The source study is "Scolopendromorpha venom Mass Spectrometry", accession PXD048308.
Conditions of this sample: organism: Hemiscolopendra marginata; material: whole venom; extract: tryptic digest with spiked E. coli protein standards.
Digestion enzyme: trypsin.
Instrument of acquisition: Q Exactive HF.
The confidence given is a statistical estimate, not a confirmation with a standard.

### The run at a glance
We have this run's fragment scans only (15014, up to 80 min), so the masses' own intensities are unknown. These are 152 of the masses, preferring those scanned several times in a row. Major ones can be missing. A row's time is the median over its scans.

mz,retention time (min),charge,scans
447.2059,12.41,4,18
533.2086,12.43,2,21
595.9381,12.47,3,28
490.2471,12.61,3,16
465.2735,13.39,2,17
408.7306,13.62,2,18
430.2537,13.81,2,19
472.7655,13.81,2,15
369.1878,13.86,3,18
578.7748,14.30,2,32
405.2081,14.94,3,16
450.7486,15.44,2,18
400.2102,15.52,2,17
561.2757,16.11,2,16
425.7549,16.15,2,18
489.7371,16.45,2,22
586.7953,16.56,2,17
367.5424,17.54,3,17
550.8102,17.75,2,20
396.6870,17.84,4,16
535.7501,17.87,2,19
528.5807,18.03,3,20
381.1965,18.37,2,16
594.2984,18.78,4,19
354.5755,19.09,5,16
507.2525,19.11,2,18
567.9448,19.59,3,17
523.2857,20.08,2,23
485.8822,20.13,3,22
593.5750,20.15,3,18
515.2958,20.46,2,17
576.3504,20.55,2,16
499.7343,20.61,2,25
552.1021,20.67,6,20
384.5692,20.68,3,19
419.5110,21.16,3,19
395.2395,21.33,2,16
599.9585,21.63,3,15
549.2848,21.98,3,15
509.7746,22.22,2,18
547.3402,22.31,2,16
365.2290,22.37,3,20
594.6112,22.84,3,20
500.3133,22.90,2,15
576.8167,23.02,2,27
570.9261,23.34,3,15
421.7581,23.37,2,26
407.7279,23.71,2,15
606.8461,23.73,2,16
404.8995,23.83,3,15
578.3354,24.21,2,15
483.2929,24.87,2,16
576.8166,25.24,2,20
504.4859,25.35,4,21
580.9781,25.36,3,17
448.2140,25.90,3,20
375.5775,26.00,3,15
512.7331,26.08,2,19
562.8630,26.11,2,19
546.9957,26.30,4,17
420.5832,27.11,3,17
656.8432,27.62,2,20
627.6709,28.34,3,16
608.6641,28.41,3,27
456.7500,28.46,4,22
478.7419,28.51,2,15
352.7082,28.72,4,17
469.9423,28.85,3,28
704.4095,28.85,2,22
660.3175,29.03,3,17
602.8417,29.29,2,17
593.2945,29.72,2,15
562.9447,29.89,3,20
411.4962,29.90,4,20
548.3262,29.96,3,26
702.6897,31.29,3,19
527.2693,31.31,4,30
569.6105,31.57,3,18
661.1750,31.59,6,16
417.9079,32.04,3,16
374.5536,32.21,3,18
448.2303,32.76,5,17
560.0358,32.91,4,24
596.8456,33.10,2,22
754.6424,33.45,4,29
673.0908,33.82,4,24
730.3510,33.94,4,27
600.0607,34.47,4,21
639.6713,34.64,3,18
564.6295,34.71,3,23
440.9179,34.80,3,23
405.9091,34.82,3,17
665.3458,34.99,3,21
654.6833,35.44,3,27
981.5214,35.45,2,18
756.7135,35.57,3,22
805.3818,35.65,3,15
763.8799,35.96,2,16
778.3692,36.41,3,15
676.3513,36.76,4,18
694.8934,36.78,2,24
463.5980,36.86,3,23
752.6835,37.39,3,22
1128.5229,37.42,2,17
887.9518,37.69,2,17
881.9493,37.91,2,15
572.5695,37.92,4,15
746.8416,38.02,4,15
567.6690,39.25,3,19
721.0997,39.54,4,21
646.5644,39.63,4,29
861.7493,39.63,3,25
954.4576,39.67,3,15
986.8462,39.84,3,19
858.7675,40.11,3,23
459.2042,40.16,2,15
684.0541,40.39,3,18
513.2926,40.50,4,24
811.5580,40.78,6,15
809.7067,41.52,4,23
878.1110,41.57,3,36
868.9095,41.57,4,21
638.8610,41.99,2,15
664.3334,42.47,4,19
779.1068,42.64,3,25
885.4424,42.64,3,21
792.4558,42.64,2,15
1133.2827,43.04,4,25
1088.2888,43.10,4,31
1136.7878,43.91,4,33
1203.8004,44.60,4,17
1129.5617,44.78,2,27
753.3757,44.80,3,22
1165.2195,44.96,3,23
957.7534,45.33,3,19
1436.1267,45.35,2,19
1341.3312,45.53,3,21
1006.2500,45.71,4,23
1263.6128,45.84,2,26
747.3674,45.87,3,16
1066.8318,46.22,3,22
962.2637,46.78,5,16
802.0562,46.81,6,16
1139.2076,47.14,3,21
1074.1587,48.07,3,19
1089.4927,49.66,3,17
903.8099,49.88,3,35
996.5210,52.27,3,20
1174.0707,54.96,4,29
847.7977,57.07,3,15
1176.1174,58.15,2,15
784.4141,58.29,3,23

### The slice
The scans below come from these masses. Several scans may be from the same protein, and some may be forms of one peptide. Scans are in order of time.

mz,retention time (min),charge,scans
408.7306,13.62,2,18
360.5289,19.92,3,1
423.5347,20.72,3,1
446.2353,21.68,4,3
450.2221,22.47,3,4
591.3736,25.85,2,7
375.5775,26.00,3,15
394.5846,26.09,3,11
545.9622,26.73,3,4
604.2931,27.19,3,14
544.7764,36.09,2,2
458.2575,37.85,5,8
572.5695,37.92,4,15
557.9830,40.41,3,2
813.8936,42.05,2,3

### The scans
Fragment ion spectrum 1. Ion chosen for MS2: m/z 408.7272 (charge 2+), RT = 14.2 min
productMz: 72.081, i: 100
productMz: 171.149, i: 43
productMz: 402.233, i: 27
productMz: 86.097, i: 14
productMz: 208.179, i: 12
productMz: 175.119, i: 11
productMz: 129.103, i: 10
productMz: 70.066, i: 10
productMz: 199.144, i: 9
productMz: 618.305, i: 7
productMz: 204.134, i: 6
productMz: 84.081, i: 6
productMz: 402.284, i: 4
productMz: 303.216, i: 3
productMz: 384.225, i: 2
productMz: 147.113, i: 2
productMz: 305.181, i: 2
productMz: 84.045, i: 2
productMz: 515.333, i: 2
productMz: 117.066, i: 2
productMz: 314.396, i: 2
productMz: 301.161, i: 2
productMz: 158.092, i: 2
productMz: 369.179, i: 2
Assigned peaks:
72.081 V immonium
171.149 a2
402.233 y4
129.103 y1-H2O
70.066 P immonium
199.144 b2
618.305 y6
204.134 y2
84.081 K-NH3 immonium
384.225 y4-H2O
147.113 y1
305.181 y3
Shortlist:
* VVTDPTGK | secure, 99%

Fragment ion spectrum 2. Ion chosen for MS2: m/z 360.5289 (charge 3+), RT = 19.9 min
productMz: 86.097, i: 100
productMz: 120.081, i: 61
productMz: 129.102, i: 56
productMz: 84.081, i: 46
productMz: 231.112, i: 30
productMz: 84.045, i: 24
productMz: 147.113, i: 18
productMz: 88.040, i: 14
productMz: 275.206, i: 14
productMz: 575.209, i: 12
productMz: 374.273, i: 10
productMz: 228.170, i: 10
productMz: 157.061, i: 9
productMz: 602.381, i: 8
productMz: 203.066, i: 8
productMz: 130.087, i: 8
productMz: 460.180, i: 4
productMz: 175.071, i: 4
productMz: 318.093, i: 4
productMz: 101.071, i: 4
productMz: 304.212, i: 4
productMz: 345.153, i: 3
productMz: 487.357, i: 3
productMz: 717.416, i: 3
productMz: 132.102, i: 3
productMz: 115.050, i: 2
Assigned peaks:
86.097 L/I immonium
120.081 F immonium
129.102 y1-H2O
84.081 K-NH3 immonium
84.045 Q-NH3 immonium
147.113 y1
88.040 D immonium
275.206 y2
575.209 b5-H2O
374.273 y3
228.170 VK internal
602.381 y5
203.066 SD internal
130.087 y1-NH3
460.180 b4-H2O
175.071 SD-CO internal
318.093 SDD internal
101.071 a1
345.153 b3-H2O
487.357 y4
717.416 y6
Shortlist:
* QFSDDIVKK | secure, 99%

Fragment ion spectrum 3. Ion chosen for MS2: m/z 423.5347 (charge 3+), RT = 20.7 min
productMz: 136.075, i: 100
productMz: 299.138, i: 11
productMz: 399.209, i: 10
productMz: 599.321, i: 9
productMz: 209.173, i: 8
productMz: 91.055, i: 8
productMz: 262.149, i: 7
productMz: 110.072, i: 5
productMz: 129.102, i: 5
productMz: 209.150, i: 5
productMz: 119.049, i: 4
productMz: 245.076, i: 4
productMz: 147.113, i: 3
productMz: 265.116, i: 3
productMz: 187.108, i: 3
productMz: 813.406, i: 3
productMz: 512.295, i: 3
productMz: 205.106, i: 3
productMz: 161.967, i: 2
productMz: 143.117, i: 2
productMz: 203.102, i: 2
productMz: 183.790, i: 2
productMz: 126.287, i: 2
Assigned peaks:
136.075 Y immonium
299.138 a2
399.209 y3
599.321 y5
262.149 y2
110.072 H immonium
245.076 ED internal
187.108 VS internal
813.406 y7
512.295 y4
Shortlist:
* YYEDVSIHSR | secure, 99%

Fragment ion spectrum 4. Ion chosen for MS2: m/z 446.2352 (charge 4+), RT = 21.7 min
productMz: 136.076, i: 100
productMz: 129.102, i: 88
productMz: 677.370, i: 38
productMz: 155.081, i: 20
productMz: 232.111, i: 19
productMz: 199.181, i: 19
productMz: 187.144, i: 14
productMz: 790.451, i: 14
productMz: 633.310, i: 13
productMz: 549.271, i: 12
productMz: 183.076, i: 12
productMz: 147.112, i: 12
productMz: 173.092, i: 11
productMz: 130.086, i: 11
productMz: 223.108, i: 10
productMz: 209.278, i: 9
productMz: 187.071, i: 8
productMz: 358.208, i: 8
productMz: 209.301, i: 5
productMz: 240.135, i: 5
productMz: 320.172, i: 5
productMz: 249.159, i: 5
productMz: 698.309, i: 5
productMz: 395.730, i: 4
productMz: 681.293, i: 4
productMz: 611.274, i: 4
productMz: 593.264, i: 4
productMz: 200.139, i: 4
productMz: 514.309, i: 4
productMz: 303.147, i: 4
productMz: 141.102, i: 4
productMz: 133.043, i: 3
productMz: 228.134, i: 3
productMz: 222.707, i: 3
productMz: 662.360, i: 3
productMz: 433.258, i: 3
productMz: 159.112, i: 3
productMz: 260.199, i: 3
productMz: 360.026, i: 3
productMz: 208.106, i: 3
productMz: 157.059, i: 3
Assigned peaks:
136.076 Y immonium
129.102 y1-H2O
677.370 y6
155.081 PG internal
790.451 y7
183.076 b2-H2O
147.112 y1
173.092 a2
130.086 y1-NH3
187.071 GE internal
358.208 y4
320.172 YR internal
698.309 b7-H2O
395.730 y7++
611.274 b6-H2O
514.309 y5
433.258 IYR internal
Shortlist:
* EAGEKNSYIIYRPGGK | probable, 90%

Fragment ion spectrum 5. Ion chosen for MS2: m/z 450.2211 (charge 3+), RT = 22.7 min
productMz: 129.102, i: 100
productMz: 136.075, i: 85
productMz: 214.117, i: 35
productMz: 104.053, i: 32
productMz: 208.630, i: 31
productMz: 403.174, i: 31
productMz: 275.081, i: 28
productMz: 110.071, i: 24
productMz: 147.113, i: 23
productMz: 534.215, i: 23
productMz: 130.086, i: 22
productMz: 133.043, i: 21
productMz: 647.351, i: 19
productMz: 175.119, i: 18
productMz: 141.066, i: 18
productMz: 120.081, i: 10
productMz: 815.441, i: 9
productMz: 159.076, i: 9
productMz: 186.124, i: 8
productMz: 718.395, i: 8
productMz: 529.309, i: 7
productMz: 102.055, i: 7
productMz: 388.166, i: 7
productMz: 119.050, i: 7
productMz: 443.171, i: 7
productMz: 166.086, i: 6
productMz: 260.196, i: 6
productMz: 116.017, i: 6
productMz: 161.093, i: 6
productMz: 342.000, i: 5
Assigned peaks:
129.102 y1-H2O
104.053 M immonium
403.174 b3
147.113 y1
534.215 b4
130.086 y1-NH3
133.043 C(cam) immonium
647.351 y5
815.441 y7
718.395 y6
388.166 C[Carbamidomethyl]NI internal
443.171 PAC[Carbamidomethyl]N internal
260.196 y2
Shortlist:
* KNC[Carbamidomethyl]MPAC[Carbamidomethyl]NILK | secure, 99%

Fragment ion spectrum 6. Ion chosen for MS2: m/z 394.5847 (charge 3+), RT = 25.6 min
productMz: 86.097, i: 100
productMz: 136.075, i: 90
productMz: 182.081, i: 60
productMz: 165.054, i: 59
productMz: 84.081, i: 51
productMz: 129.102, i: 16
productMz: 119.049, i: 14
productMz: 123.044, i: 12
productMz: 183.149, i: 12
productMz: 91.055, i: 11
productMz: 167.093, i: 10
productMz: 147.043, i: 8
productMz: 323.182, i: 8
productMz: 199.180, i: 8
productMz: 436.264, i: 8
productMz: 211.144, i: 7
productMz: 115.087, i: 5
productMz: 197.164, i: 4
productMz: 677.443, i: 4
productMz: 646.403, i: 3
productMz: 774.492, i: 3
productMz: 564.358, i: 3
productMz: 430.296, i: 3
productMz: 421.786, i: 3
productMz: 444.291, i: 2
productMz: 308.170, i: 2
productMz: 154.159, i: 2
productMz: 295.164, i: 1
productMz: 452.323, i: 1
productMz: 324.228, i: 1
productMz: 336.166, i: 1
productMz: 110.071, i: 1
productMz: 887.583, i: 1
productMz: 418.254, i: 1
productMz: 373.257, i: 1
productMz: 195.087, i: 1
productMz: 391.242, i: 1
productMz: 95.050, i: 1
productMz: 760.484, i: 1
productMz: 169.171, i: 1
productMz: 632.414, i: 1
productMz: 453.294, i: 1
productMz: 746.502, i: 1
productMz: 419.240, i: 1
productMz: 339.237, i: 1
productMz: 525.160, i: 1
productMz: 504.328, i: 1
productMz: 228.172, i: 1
Assigned peaks:
86.097 L/I immonium
136.075 Y immonium
182.081 y1
84.081 K-NH3 immonium
183.149 PI-CO internal
323.182 H[Carbamidomethyl]K internal
436.264 b3
211.144 PI internal
774.492 b6
564.358 b4
444.291 b7++
308.170 IH[Carbamidomethyl] internal
295.164 y2
452.323 KPIL internal
324.228 PIL internal
110.071 H immonium
887.583 b7
418.254 b3-H2O
746.502 a6
419.240 b3-NH3
339.237 KPI internal
Shortlist:
* KIH[Carbamidomethyl]KPILLY | favoured, 70%

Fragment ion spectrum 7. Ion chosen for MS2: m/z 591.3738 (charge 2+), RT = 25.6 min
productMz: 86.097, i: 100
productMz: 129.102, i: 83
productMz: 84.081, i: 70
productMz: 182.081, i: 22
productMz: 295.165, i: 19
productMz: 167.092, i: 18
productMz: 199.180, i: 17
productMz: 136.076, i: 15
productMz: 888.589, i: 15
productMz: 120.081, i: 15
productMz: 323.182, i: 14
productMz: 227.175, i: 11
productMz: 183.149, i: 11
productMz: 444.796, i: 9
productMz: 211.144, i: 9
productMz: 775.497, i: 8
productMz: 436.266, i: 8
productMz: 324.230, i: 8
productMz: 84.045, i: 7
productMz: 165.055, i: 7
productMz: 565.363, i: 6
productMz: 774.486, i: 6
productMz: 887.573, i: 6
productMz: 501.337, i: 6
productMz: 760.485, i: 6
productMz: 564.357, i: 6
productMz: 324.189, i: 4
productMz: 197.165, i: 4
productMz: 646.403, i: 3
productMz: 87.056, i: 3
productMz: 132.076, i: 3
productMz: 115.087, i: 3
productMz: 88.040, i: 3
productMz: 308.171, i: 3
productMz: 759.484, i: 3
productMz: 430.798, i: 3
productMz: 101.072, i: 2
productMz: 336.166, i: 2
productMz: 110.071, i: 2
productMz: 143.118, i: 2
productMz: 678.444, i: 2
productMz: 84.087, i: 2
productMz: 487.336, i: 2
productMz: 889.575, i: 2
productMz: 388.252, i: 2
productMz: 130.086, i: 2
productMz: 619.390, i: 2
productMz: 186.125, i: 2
Assigned peaks:
86.097 L/I immonium
84.081 K-NH3 immonium
182.081 y1
295.165 y2
136.076 Y immonium
436.266 b3
774.486 b6
887.573 b7
564.357 b4
110.071 H immonium
Shortlist:
* KIH[Carbamidomethyl]KPILLY | favoured, 70%

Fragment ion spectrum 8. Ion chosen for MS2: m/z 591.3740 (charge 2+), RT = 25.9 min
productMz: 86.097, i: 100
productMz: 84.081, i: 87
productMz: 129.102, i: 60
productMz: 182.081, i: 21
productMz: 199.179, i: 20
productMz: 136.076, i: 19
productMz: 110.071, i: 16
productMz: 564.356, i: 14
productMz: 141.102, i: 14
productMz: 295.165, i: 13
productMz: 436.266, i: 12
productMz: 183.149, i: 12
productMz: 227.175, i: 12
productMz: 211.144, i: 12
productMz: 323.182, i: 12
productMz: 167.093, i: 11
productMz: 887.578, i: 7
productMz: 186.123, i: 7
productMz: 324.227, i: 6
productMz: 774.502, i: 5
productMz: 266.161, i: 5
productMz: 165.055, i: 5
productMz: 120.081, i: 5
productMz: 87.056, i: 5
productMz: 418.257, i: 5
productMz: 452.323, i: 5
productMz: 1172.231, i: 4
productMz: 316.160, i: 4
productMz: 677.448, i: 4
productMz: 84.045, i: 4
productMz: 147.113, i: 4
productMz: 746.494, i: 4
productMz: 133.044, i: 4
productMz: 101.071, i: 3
Assigned peaks:
86.097 L/I immonium
84.081 K-NH3 immonium
182.081 y1
199.179 IL-CO internal
136.076 Y immonium
110.071 H immonium
564.356 b4
295.165 y2
436.266 b3
183.149 PI-CO internal
227.175 IL internal
211.144 PI internal
323.182 H[Carbamidomethyl]K internal
887.578 b7
324.227 PIL internal
774.502 b6
418.257 b3-H2O
452.323 KPIL internal
746.494 y6
Shortlist:
* KIH[Carbamidomethyl]KPILLY | favoured, 65%

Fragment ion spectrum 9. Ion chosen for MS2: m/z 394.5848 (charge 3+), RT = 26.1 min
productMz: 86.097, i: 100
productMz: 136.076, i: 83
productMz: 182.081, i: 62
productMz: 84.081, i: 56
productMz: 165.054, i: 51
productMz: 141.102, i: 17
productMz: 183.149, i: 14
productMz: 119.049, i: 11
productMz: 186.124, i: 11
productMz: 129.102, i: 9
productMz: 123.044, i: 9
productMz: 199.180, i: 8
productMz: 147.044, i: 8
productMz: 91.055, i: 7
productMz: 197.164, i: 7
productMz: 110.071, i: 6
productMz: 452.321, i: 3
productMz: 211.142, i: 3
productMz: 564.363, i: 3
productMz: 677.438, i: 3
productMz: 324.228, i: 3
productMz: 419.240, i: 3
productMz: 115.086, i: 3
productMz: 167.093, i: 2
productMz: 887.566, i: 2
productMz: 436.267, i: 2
Assigned peaks:
86.097 L/I immonium
136.076 Y immonium
182.081 y1
84.081 K-NH3 immonium
141.102 b2-H2O++
183.149 PI-CO internal
186.124 b1
110.071 H immonium
452.321 KPIL internal
211.142 PI internal
564.363 b4
324.228 PIL internal
419.240 b3-NH3
436.267 b3
Shortlist:
* [Carbamidomethyl]-KIHKPILLY | outside chance, 35%
* KIH[Carbamidomethyl]KPILLY | outside chance, 35%
* K[Carbamidomethyl]IHKPILLY | outside chance, 20%
The doubt is over which residue is modified.

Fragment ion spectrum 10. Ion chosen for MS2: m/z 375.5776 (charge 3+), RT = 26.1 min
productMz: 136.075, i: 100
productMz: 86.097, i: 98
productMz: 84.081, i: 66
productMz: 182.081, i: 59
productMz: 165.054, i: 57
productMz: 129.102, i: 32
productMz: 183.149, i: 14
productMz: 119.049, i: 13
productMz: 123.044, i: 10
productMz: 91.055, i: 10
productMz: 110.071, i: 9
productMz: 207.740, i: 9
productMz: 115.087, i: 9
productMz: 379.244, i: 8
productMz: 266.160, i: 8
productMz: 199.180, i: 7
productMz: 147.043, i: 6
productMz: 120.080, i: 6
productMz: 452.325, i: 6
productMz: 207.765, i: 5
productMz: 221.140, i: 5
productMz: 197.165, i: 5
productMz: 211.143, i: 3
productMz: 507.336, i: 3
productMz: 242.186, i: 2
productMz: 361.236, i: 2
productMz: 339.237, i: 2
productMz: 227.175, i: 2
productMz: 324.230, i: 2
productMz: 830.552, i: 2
Assigned peaks:
136.075 Y immonium
86.097 L/I immonium
84.081 K-NH3 immonium
182.081 y1
183.149 PI-CO internal
110.071 H immonium
379.244 b3
266.160 HK internal
199.180 IL-CO internal
452.325 KPIL internal
211.143 PI internal
507.336 b4
242.186 b2
361.236 b3-H2O
339.237 KPI internal
227.175 IL internal
324.230 PIL internal
830.552 b7
Shortlist:
* KIHKPILLY | secure, 99%

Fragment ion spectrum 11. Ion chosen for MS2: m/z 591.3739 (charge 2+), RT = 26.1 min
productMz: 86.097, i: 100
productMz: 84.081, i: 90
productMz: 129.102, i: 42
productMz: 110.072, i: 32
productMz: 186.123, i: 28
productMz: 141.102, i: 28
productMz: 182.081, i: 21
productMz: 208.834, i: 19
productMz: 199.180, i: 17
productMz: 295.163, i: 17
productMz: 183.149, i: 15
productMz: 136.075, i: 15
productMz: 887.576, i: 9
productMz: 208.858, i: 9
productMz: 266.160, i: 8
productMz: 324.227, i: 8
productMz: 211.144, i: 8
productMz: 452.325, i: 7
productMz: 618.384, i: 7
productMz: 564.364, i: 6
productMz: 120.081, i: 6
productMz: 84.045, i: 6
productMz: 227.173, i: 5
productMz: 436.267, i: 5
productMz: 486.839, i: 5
Compared with scan 10, the neutral mass is about 57.02 Da heavier. Recurring here: that scan's y1. Moved by the same mass: that scan's b3 to 436.267, b4 to 564.364, b7 to 887.576.
Assigned peaks:
86.097 L/I immonium
84.081 K-NH3 immonium
110.072 H immonium
182.081 y1
199.180 IL-CO internal
295.163 y2
183.149 PI-CO internal
136.075 Y immonium
887.576 b7
324.227 PIL internal
211.144 PI internal
452.325 KPIL internal
618.384 y5
564.364 b4
227.173 IL internal
436.267 b3
Shortlist:
* KIH[Carbamidomethyl]KPILLY | favoured, 70%
* [Carbamidomethyl]-KIHKPILLY | outside chance, 10%
* K[Carbamidomethyl]IHKPILLY | outside chance, 5%
The doubt is over which residue is modified.

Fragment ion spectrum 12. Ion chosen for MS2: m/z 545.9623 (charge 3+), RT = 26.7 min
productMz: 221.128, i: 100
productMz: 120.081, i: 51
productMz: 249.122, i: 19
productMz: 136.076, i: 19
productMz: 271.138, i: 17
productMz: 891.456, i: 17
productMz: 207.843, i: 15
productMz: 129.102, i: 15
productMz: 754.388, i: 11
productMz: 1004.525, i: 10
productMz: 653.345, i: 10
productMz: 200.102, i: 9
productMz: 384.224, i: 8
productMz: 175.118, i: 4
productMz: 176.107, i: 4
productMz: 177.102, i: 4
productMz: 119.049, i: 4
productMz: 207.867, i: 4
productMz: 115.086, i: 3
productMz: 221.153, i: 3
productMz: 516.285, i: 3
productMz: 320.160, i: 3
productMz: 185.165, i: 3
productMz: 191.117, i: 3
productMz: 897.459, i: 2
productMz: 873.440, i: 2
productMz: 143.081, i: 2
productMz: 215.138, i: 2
Assigned peaks: -
Shortlist: not identified

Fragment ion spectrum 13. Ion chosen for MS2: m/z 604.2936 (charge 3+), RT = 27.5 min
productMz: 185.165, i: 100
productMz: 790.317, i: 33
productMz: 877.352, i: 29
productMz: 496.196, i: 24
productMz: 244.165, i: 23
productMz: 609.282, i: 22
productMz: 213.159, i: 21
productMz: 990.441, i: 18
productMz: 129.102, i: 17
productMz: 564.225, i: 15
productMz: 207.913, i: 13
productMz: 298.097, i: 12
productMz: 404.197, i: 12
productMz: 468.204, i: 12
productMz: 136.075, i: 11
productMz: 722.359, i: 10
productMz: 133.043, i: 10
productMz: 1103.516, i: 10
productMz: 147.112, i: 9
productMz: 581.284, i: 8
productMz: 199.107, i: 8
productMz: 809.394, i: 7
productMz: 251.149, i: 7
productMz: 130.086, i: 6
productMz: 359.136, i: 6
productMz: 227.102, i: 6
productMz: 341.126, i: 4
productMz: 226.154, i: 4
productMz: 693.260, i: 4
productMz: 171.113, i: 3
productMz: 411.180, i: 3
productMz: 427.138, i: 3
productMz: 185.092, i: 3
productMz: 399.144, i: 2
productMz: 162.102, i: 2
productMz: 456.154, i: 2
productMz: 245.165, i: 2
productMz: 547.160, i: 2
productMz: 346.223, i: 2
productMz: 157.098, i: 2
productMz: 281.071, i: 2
Assigned peaks:
185.165 a2
790.317 y6
877.352 y7
496.196 PTC[Carbamidomethyl]H internal
244.165 y2
609.282 PTC[Carbamidomethyl]HL internal
213.159 b2
990.441 y8
129.102 y1-H2O
564.225 y4
298.097 C[Carbamidomethyl]H internal
404.197 y3
722.359 PTC[Carbamidomethyl]HLL internal
133.043 C(cam) immonium
1103.516 y9
147.112 y1
199.107 PT internal
251.149 HL internal
130.086 y1-NH3
359.136 PTC[Carbamidomethyl] internal
227.102 PE internal
341.126 PTC[Carbamidomethyl]-H2O internal
226.154 y2-H2O
693.260 y5
171.113 PT-CO internal
411.180 C[Carbamidomethyl]HL internal
185.092 SP internal
399.144 TC[Carbamidomethyl]H internal
547.160 PEC[Carbamidomethyl]C[Carbamidomethyl] internal
157.098 SP-CO internal
Shortlist:
* LVPTC[Carbamidomethyl]HLLSPEC[Carbamidomethyl]C[Carbamidomethyl]PK | secure, 99%

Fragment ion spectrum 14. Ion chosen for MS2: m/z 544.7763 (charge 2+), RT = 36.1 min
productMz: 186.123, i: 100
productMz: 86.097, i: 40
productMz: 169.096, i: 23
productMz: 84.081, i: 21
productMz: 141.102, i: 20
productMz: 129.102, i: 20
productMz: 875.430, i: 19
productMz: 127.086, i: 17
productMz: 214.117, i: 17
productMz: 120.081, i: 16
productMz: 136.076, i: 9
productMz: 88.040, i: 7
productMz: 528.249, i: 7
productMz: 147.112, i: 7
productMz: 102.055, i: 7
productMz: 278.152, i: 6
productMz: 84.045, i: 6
Assigned peaks:
186.123 a2
86.097 L/I immonium
84.081 K-NH3 immonium
129.102 y1-H2O
875.430 y7
214.117 b2
120.081 F immonium
136.076 Y immonium
528.249 y4
147.112 y1
278.152 y2
Shortlist:
* NVSFLSYMK | secure, 99%

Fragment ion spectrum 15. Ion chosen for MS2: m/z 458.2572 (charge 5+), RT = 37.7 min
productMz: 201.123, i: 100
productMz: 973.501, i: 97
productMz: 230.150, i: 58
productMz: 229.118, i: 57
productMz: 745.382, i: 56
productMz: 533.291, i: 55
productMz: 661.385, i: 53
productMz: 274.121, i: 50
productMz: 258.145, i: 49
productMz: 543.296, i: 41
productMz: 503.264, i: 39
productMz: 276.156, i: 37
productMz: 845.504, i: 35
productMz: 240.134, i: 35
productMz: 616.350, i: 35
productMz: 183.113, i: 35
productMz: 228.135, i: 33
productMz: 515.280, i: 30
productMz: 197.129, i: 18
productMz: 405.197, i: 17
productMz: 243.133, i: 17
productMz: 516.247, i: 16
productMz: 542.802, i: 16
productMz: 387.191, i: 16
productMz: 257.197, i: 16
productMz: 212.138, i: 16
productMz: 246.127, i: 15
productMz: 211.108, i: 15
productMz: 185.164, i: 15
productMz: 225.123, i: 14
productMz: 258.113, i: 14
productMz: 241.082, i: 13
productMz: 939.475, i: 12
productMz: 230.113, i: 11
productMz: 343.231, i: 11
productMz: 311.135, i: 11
Assigned peaks:
201.123 LD-CO internal
973.501 b8
230.150 b2
229.118 LD internal
745.382 b6
533.291 y4
661.385 y5
274.121 IC[Carbamidomethyl] internal
258.145 y2-H2O
543.296 y9-NH3++
503.264 b4
276.156 y2
845.504 y7
616.350 b5
228.135 VQ internal
515.280 y4-H2O
405.197 y3
243.133 b4-H2O++
516.247 IC[Carbamidomethyl]LE internal
542.802 y9-H2O++
387.191 y3-H2O
257.197 KK internal
212.138 b2-H2O
246.127 IC[Carbamidomethyl]-CO internal
343.231 b3
Shortlist:
* TKIC[Carbamidomethyl]LELDIVQEAIKKEEK | secure, 99%

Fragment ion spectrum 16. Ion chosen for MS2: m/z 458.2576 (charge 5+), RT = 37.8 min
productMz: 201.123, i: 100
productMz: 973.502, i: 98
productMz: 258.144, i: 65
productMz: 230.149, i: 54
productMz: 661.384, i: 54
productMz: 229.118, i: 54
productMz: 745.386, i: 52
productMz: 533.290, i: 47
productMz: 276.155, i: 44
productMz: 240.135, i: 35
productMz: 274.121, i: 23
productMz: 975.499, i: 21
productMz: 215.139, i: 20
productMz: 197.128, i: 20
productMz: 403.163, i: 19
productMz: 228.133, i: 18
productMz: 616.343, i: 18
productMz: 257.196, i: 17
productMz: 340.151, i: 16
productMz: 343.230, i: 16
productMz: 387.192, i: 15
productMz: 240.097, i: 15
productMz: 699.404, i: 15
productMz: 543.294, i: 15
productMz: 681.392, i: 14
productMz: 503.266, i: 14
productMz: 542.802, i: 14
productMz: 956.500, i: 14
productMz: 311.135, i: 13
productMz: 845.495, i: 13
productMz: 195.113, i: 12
The same precursor as scan 15 and at about the same time. Shared peaks include that scan's b4, b5, b6, b8, y2, y4, y5 and y7.
Assigned peaks:
201.123 LD-CO internal
973.502 b8
258.144 y2-H2O
230.149 b2
661.384 y5
229.118 LD internal
745.386 b6
533.290 y4
276.155 y2
274.121 IC[Carbamidomethyl] internal
403.163 C[Carbamidomethyl]LE internal
228.133 VQ internal
616.343 b5
257.196 KK internal
343.230 b3
387.192 y3-H2O
543.294 y9-NH3++
503.266 b4
542.802 y9-H2O++
845.495 y7
Shortlist:
* TKIC[Carbamidomethyl]LELDIVQEAIKKEEK | secure, 99%

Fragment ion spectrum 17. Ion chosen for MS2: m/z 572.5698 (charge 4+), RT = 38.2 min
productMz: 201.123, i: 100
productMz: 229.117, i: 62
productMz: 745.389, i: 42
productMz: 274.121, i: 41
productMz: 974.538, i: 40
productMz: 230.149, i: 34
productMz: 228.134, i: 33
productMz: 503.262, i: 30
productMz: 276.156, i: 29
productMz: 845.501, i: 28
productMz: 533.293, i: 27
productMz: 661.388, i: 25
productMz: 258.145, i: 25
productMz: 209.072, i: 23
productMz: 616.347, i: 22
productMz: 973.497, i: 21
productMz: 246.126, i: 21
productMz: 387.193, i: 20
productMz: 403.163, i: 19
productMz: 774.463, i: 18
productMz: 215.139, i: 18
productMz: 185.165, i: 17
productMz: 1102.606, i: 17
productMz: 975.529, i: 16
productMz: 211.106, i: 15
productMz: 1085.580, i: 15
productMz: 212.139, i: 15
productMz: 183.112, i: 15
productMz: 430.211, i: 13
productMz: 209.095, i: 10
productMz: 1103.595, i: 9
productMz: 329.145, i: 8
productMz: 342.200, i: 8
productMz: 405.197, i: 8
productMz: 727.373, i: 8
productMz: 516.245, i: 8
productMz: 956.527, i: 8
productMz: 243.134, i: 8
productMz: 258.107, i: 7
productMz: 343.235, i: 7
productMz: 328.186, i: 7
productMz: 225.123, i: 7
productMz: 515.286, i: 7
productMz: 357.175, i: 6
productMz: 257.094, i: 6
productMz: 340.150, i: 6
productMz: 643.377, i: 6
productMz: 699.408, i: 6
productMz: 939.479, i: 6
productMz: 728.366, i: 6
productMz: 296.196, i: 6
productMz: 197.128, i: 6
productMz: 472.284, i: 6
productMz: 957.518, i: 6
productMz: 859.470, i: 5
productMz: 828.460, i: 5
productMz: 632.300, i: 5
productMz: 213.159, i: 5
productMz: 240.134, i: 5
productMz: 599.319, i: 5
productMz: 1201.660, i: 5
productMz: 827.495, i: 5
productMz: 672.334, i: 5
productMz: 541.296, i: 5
The same neutral mass as scan 15, at another charge. Recurring here: that scan's b5, b6, b8, y2, y3, y4, y5 and y7.
Assigned peaks:
201.123 LD-CO internal
229.117 LD internal
745.389 b6
274.121 IC[Carbamidomethyl] internal
974.538 y8
230.149 b2
228.134 VQ internal
503.262 b4
276.156 y2
845.501 y7
533.293 y4
661.388 y5
258.145 y2-H2O
616.347 b5
973.497 b8
246.126 IC[Carbamidomethyl]-CO internal
387.193 y3-H2O
403.163 C[Carbamidomethyl]LE internal
774.463 y6
185.165 IV-CO internal
1102.606 y9
1085.580 y9-NH3
212.139 b2-H2O
329.145 QEA internal
342.200 LDI internal
405.197 y3
727.373 b6-H2O
516.245 IC[Carbamidomethyl]LE internal
956.527 y8-H2O
243.134 b4-H2O++
258.107 QE internal
343.235 b3
328.186 DIV internal
515.286 y4-H2O
357.175 VQE internal
643.377 y5-H2O
728.366 b6-NH3
957.518 y8-NH3
213.159 IV internal
599.319 b5-NH3
1201.660 y10
827.495 y7-H2O
Shortlist:
* TKIC[Carbamidomethyl]LELDIVQEAIKKEEK | secure, 99%

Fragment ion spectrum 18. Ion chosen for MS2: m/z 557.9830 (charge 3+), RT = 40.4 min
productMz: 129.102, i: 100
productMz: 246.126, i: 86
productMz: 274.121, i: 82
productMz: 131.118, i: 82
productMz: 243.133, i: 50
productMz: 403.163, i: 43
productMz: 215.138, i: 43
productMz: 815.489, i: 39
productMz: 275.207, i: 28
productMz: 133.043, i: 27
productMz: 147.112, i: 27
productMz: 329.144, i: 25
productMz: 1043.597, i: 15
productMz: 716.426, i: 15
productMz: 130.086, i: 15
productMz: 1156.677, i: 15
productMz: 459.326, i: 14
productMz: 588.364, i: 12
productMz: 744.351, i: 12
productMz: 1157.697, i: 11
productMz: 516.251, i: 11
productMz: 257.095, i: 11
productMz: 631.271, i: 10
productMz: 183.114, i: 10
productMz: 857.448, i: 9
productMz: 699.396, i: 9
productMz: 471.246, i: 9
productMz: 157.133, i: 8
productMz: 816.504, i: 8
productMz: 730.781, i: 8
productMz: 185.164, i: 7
Assigned peaks:
129.102 y1-H2O
246.126 a2
274.121 b2
243.133 LE internal
403.163 C[Carbamidomethyl]LE internal
215.138 LE-CO internal
815.489 y7
275.207 y2
133.043 C(cam) immonium
147.112 y1
329.144 QEA internal
1043.597 y9
716.426 y6
130.086 y1-NH3
1156.677 y10
459.326 y4
588.364 y5
744.351 b6
516.251 b4
857.448 b7
699.396 y6-NH3
Shortlist:
* IC[Carbamidomethyl]LELDIVQEAIKK | secure, 99%

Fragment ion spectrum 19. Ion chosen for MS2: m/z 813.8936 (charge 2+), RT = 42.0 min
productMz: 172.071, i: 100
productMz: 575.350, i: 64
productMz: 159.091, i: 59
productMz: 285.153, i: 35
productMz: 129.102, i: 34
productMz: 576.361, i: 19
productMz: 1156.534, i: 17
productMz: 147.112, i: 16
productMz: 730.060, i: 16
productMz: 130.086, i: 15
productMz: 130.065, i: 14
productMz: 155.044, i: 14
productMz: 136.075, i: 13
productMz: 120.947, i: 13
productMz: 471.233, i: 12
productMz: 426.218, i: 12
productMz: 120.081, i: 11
Assigned peaks:
172.071 b2
575.350 y5
159.091 W immonium
285.153 b3
129.102 y1-H2O
1156.534 y10
147.112 y1
130.086 y1-NH3
155.044 b2-NH3
136.075 Y immonium
471.233 b4
120.081 F immonium
Shortlist:
* GNLWTSYDDPAFLK | probable, 90%

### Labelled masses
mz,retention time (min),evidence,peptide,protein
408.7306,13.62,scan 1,VVTDPTGK,chitinase (A0A646QIB8)
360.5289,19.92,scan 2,QFSDDIVKK,Venom protein (A0A646QDU8)
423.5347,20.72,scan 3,YYEDVSIHSR,Venom protein (A0A646QDU8)
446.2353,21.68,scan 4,EAGEKNSYIIYRPGGK,Venom protein (A0A646QDU8)
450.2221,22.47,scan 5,KNC[Carbamidomethyl]MPAC[Carbamidomethyl]NILK,SLPTX10 (A0A646QD99)
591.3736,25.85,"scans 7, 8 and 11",KIH[Carbamidomethyl]KPILLY (site uncertain),Venom protein (A0A646QCB0)
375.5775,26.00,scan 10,KIHKPILLY,Venom protein (A0A646QCB0)
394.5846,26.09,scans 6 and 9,KIH[Carbamidomethyl]KPILLY (uncertain),"Venom protein (A0A646QCB0), if the peptide is right"
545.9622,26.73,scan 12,unlabelled,-
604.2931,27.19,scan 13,LVPTC[Carbamidomethyl]HLLSPEC[Carbamidomethyl]C[Carbamidomethyl]PK,SLPTX10 (A0A646QDC6)
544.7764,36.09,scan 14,NVSFLSYMK,SLPTX10 (A0A646QD99)
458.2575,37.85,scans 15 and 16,TKIC[Carbamidomethyl]LELDIVQEAIKKEEK,SLPTX10 (A0A646QD99)
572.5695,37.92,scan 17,TKIC[Carbamidomethyl]LELDIVQEAIKKEEK,SLPTX10 (A0A646QD99)
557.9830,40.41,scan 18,IC[Carbamidomethyl]LELDIVQEAIKK,SLPTX10 (A0A646QD99)
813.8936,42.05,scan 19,GNLWTSYDDPAFLK,chitinase (A0A646QIB8)

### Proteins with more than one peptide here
- Scans 1 and 19: 2 peptides of chitinase (A0A646QIB8, Hemiscolopendra marginata). These scans cover residues 302-309 and 317-330 of its 377 residues.
- Scans 2, 3 and 4: 3 peptides of Venom protein (A0A646QDU8, Hemiscolopendra marginata). These scans cover residues 89-104, 132-141 and 144-152 of its 178 residues.
- Scans 5, 14, 15, 16, 17 and 18: 4 peptides of SLPTX10 (A0A646QD99, Hemiscolopendra marginata). These scans cover residues 45-53, 57-67 and 83-101 of its 115 residues.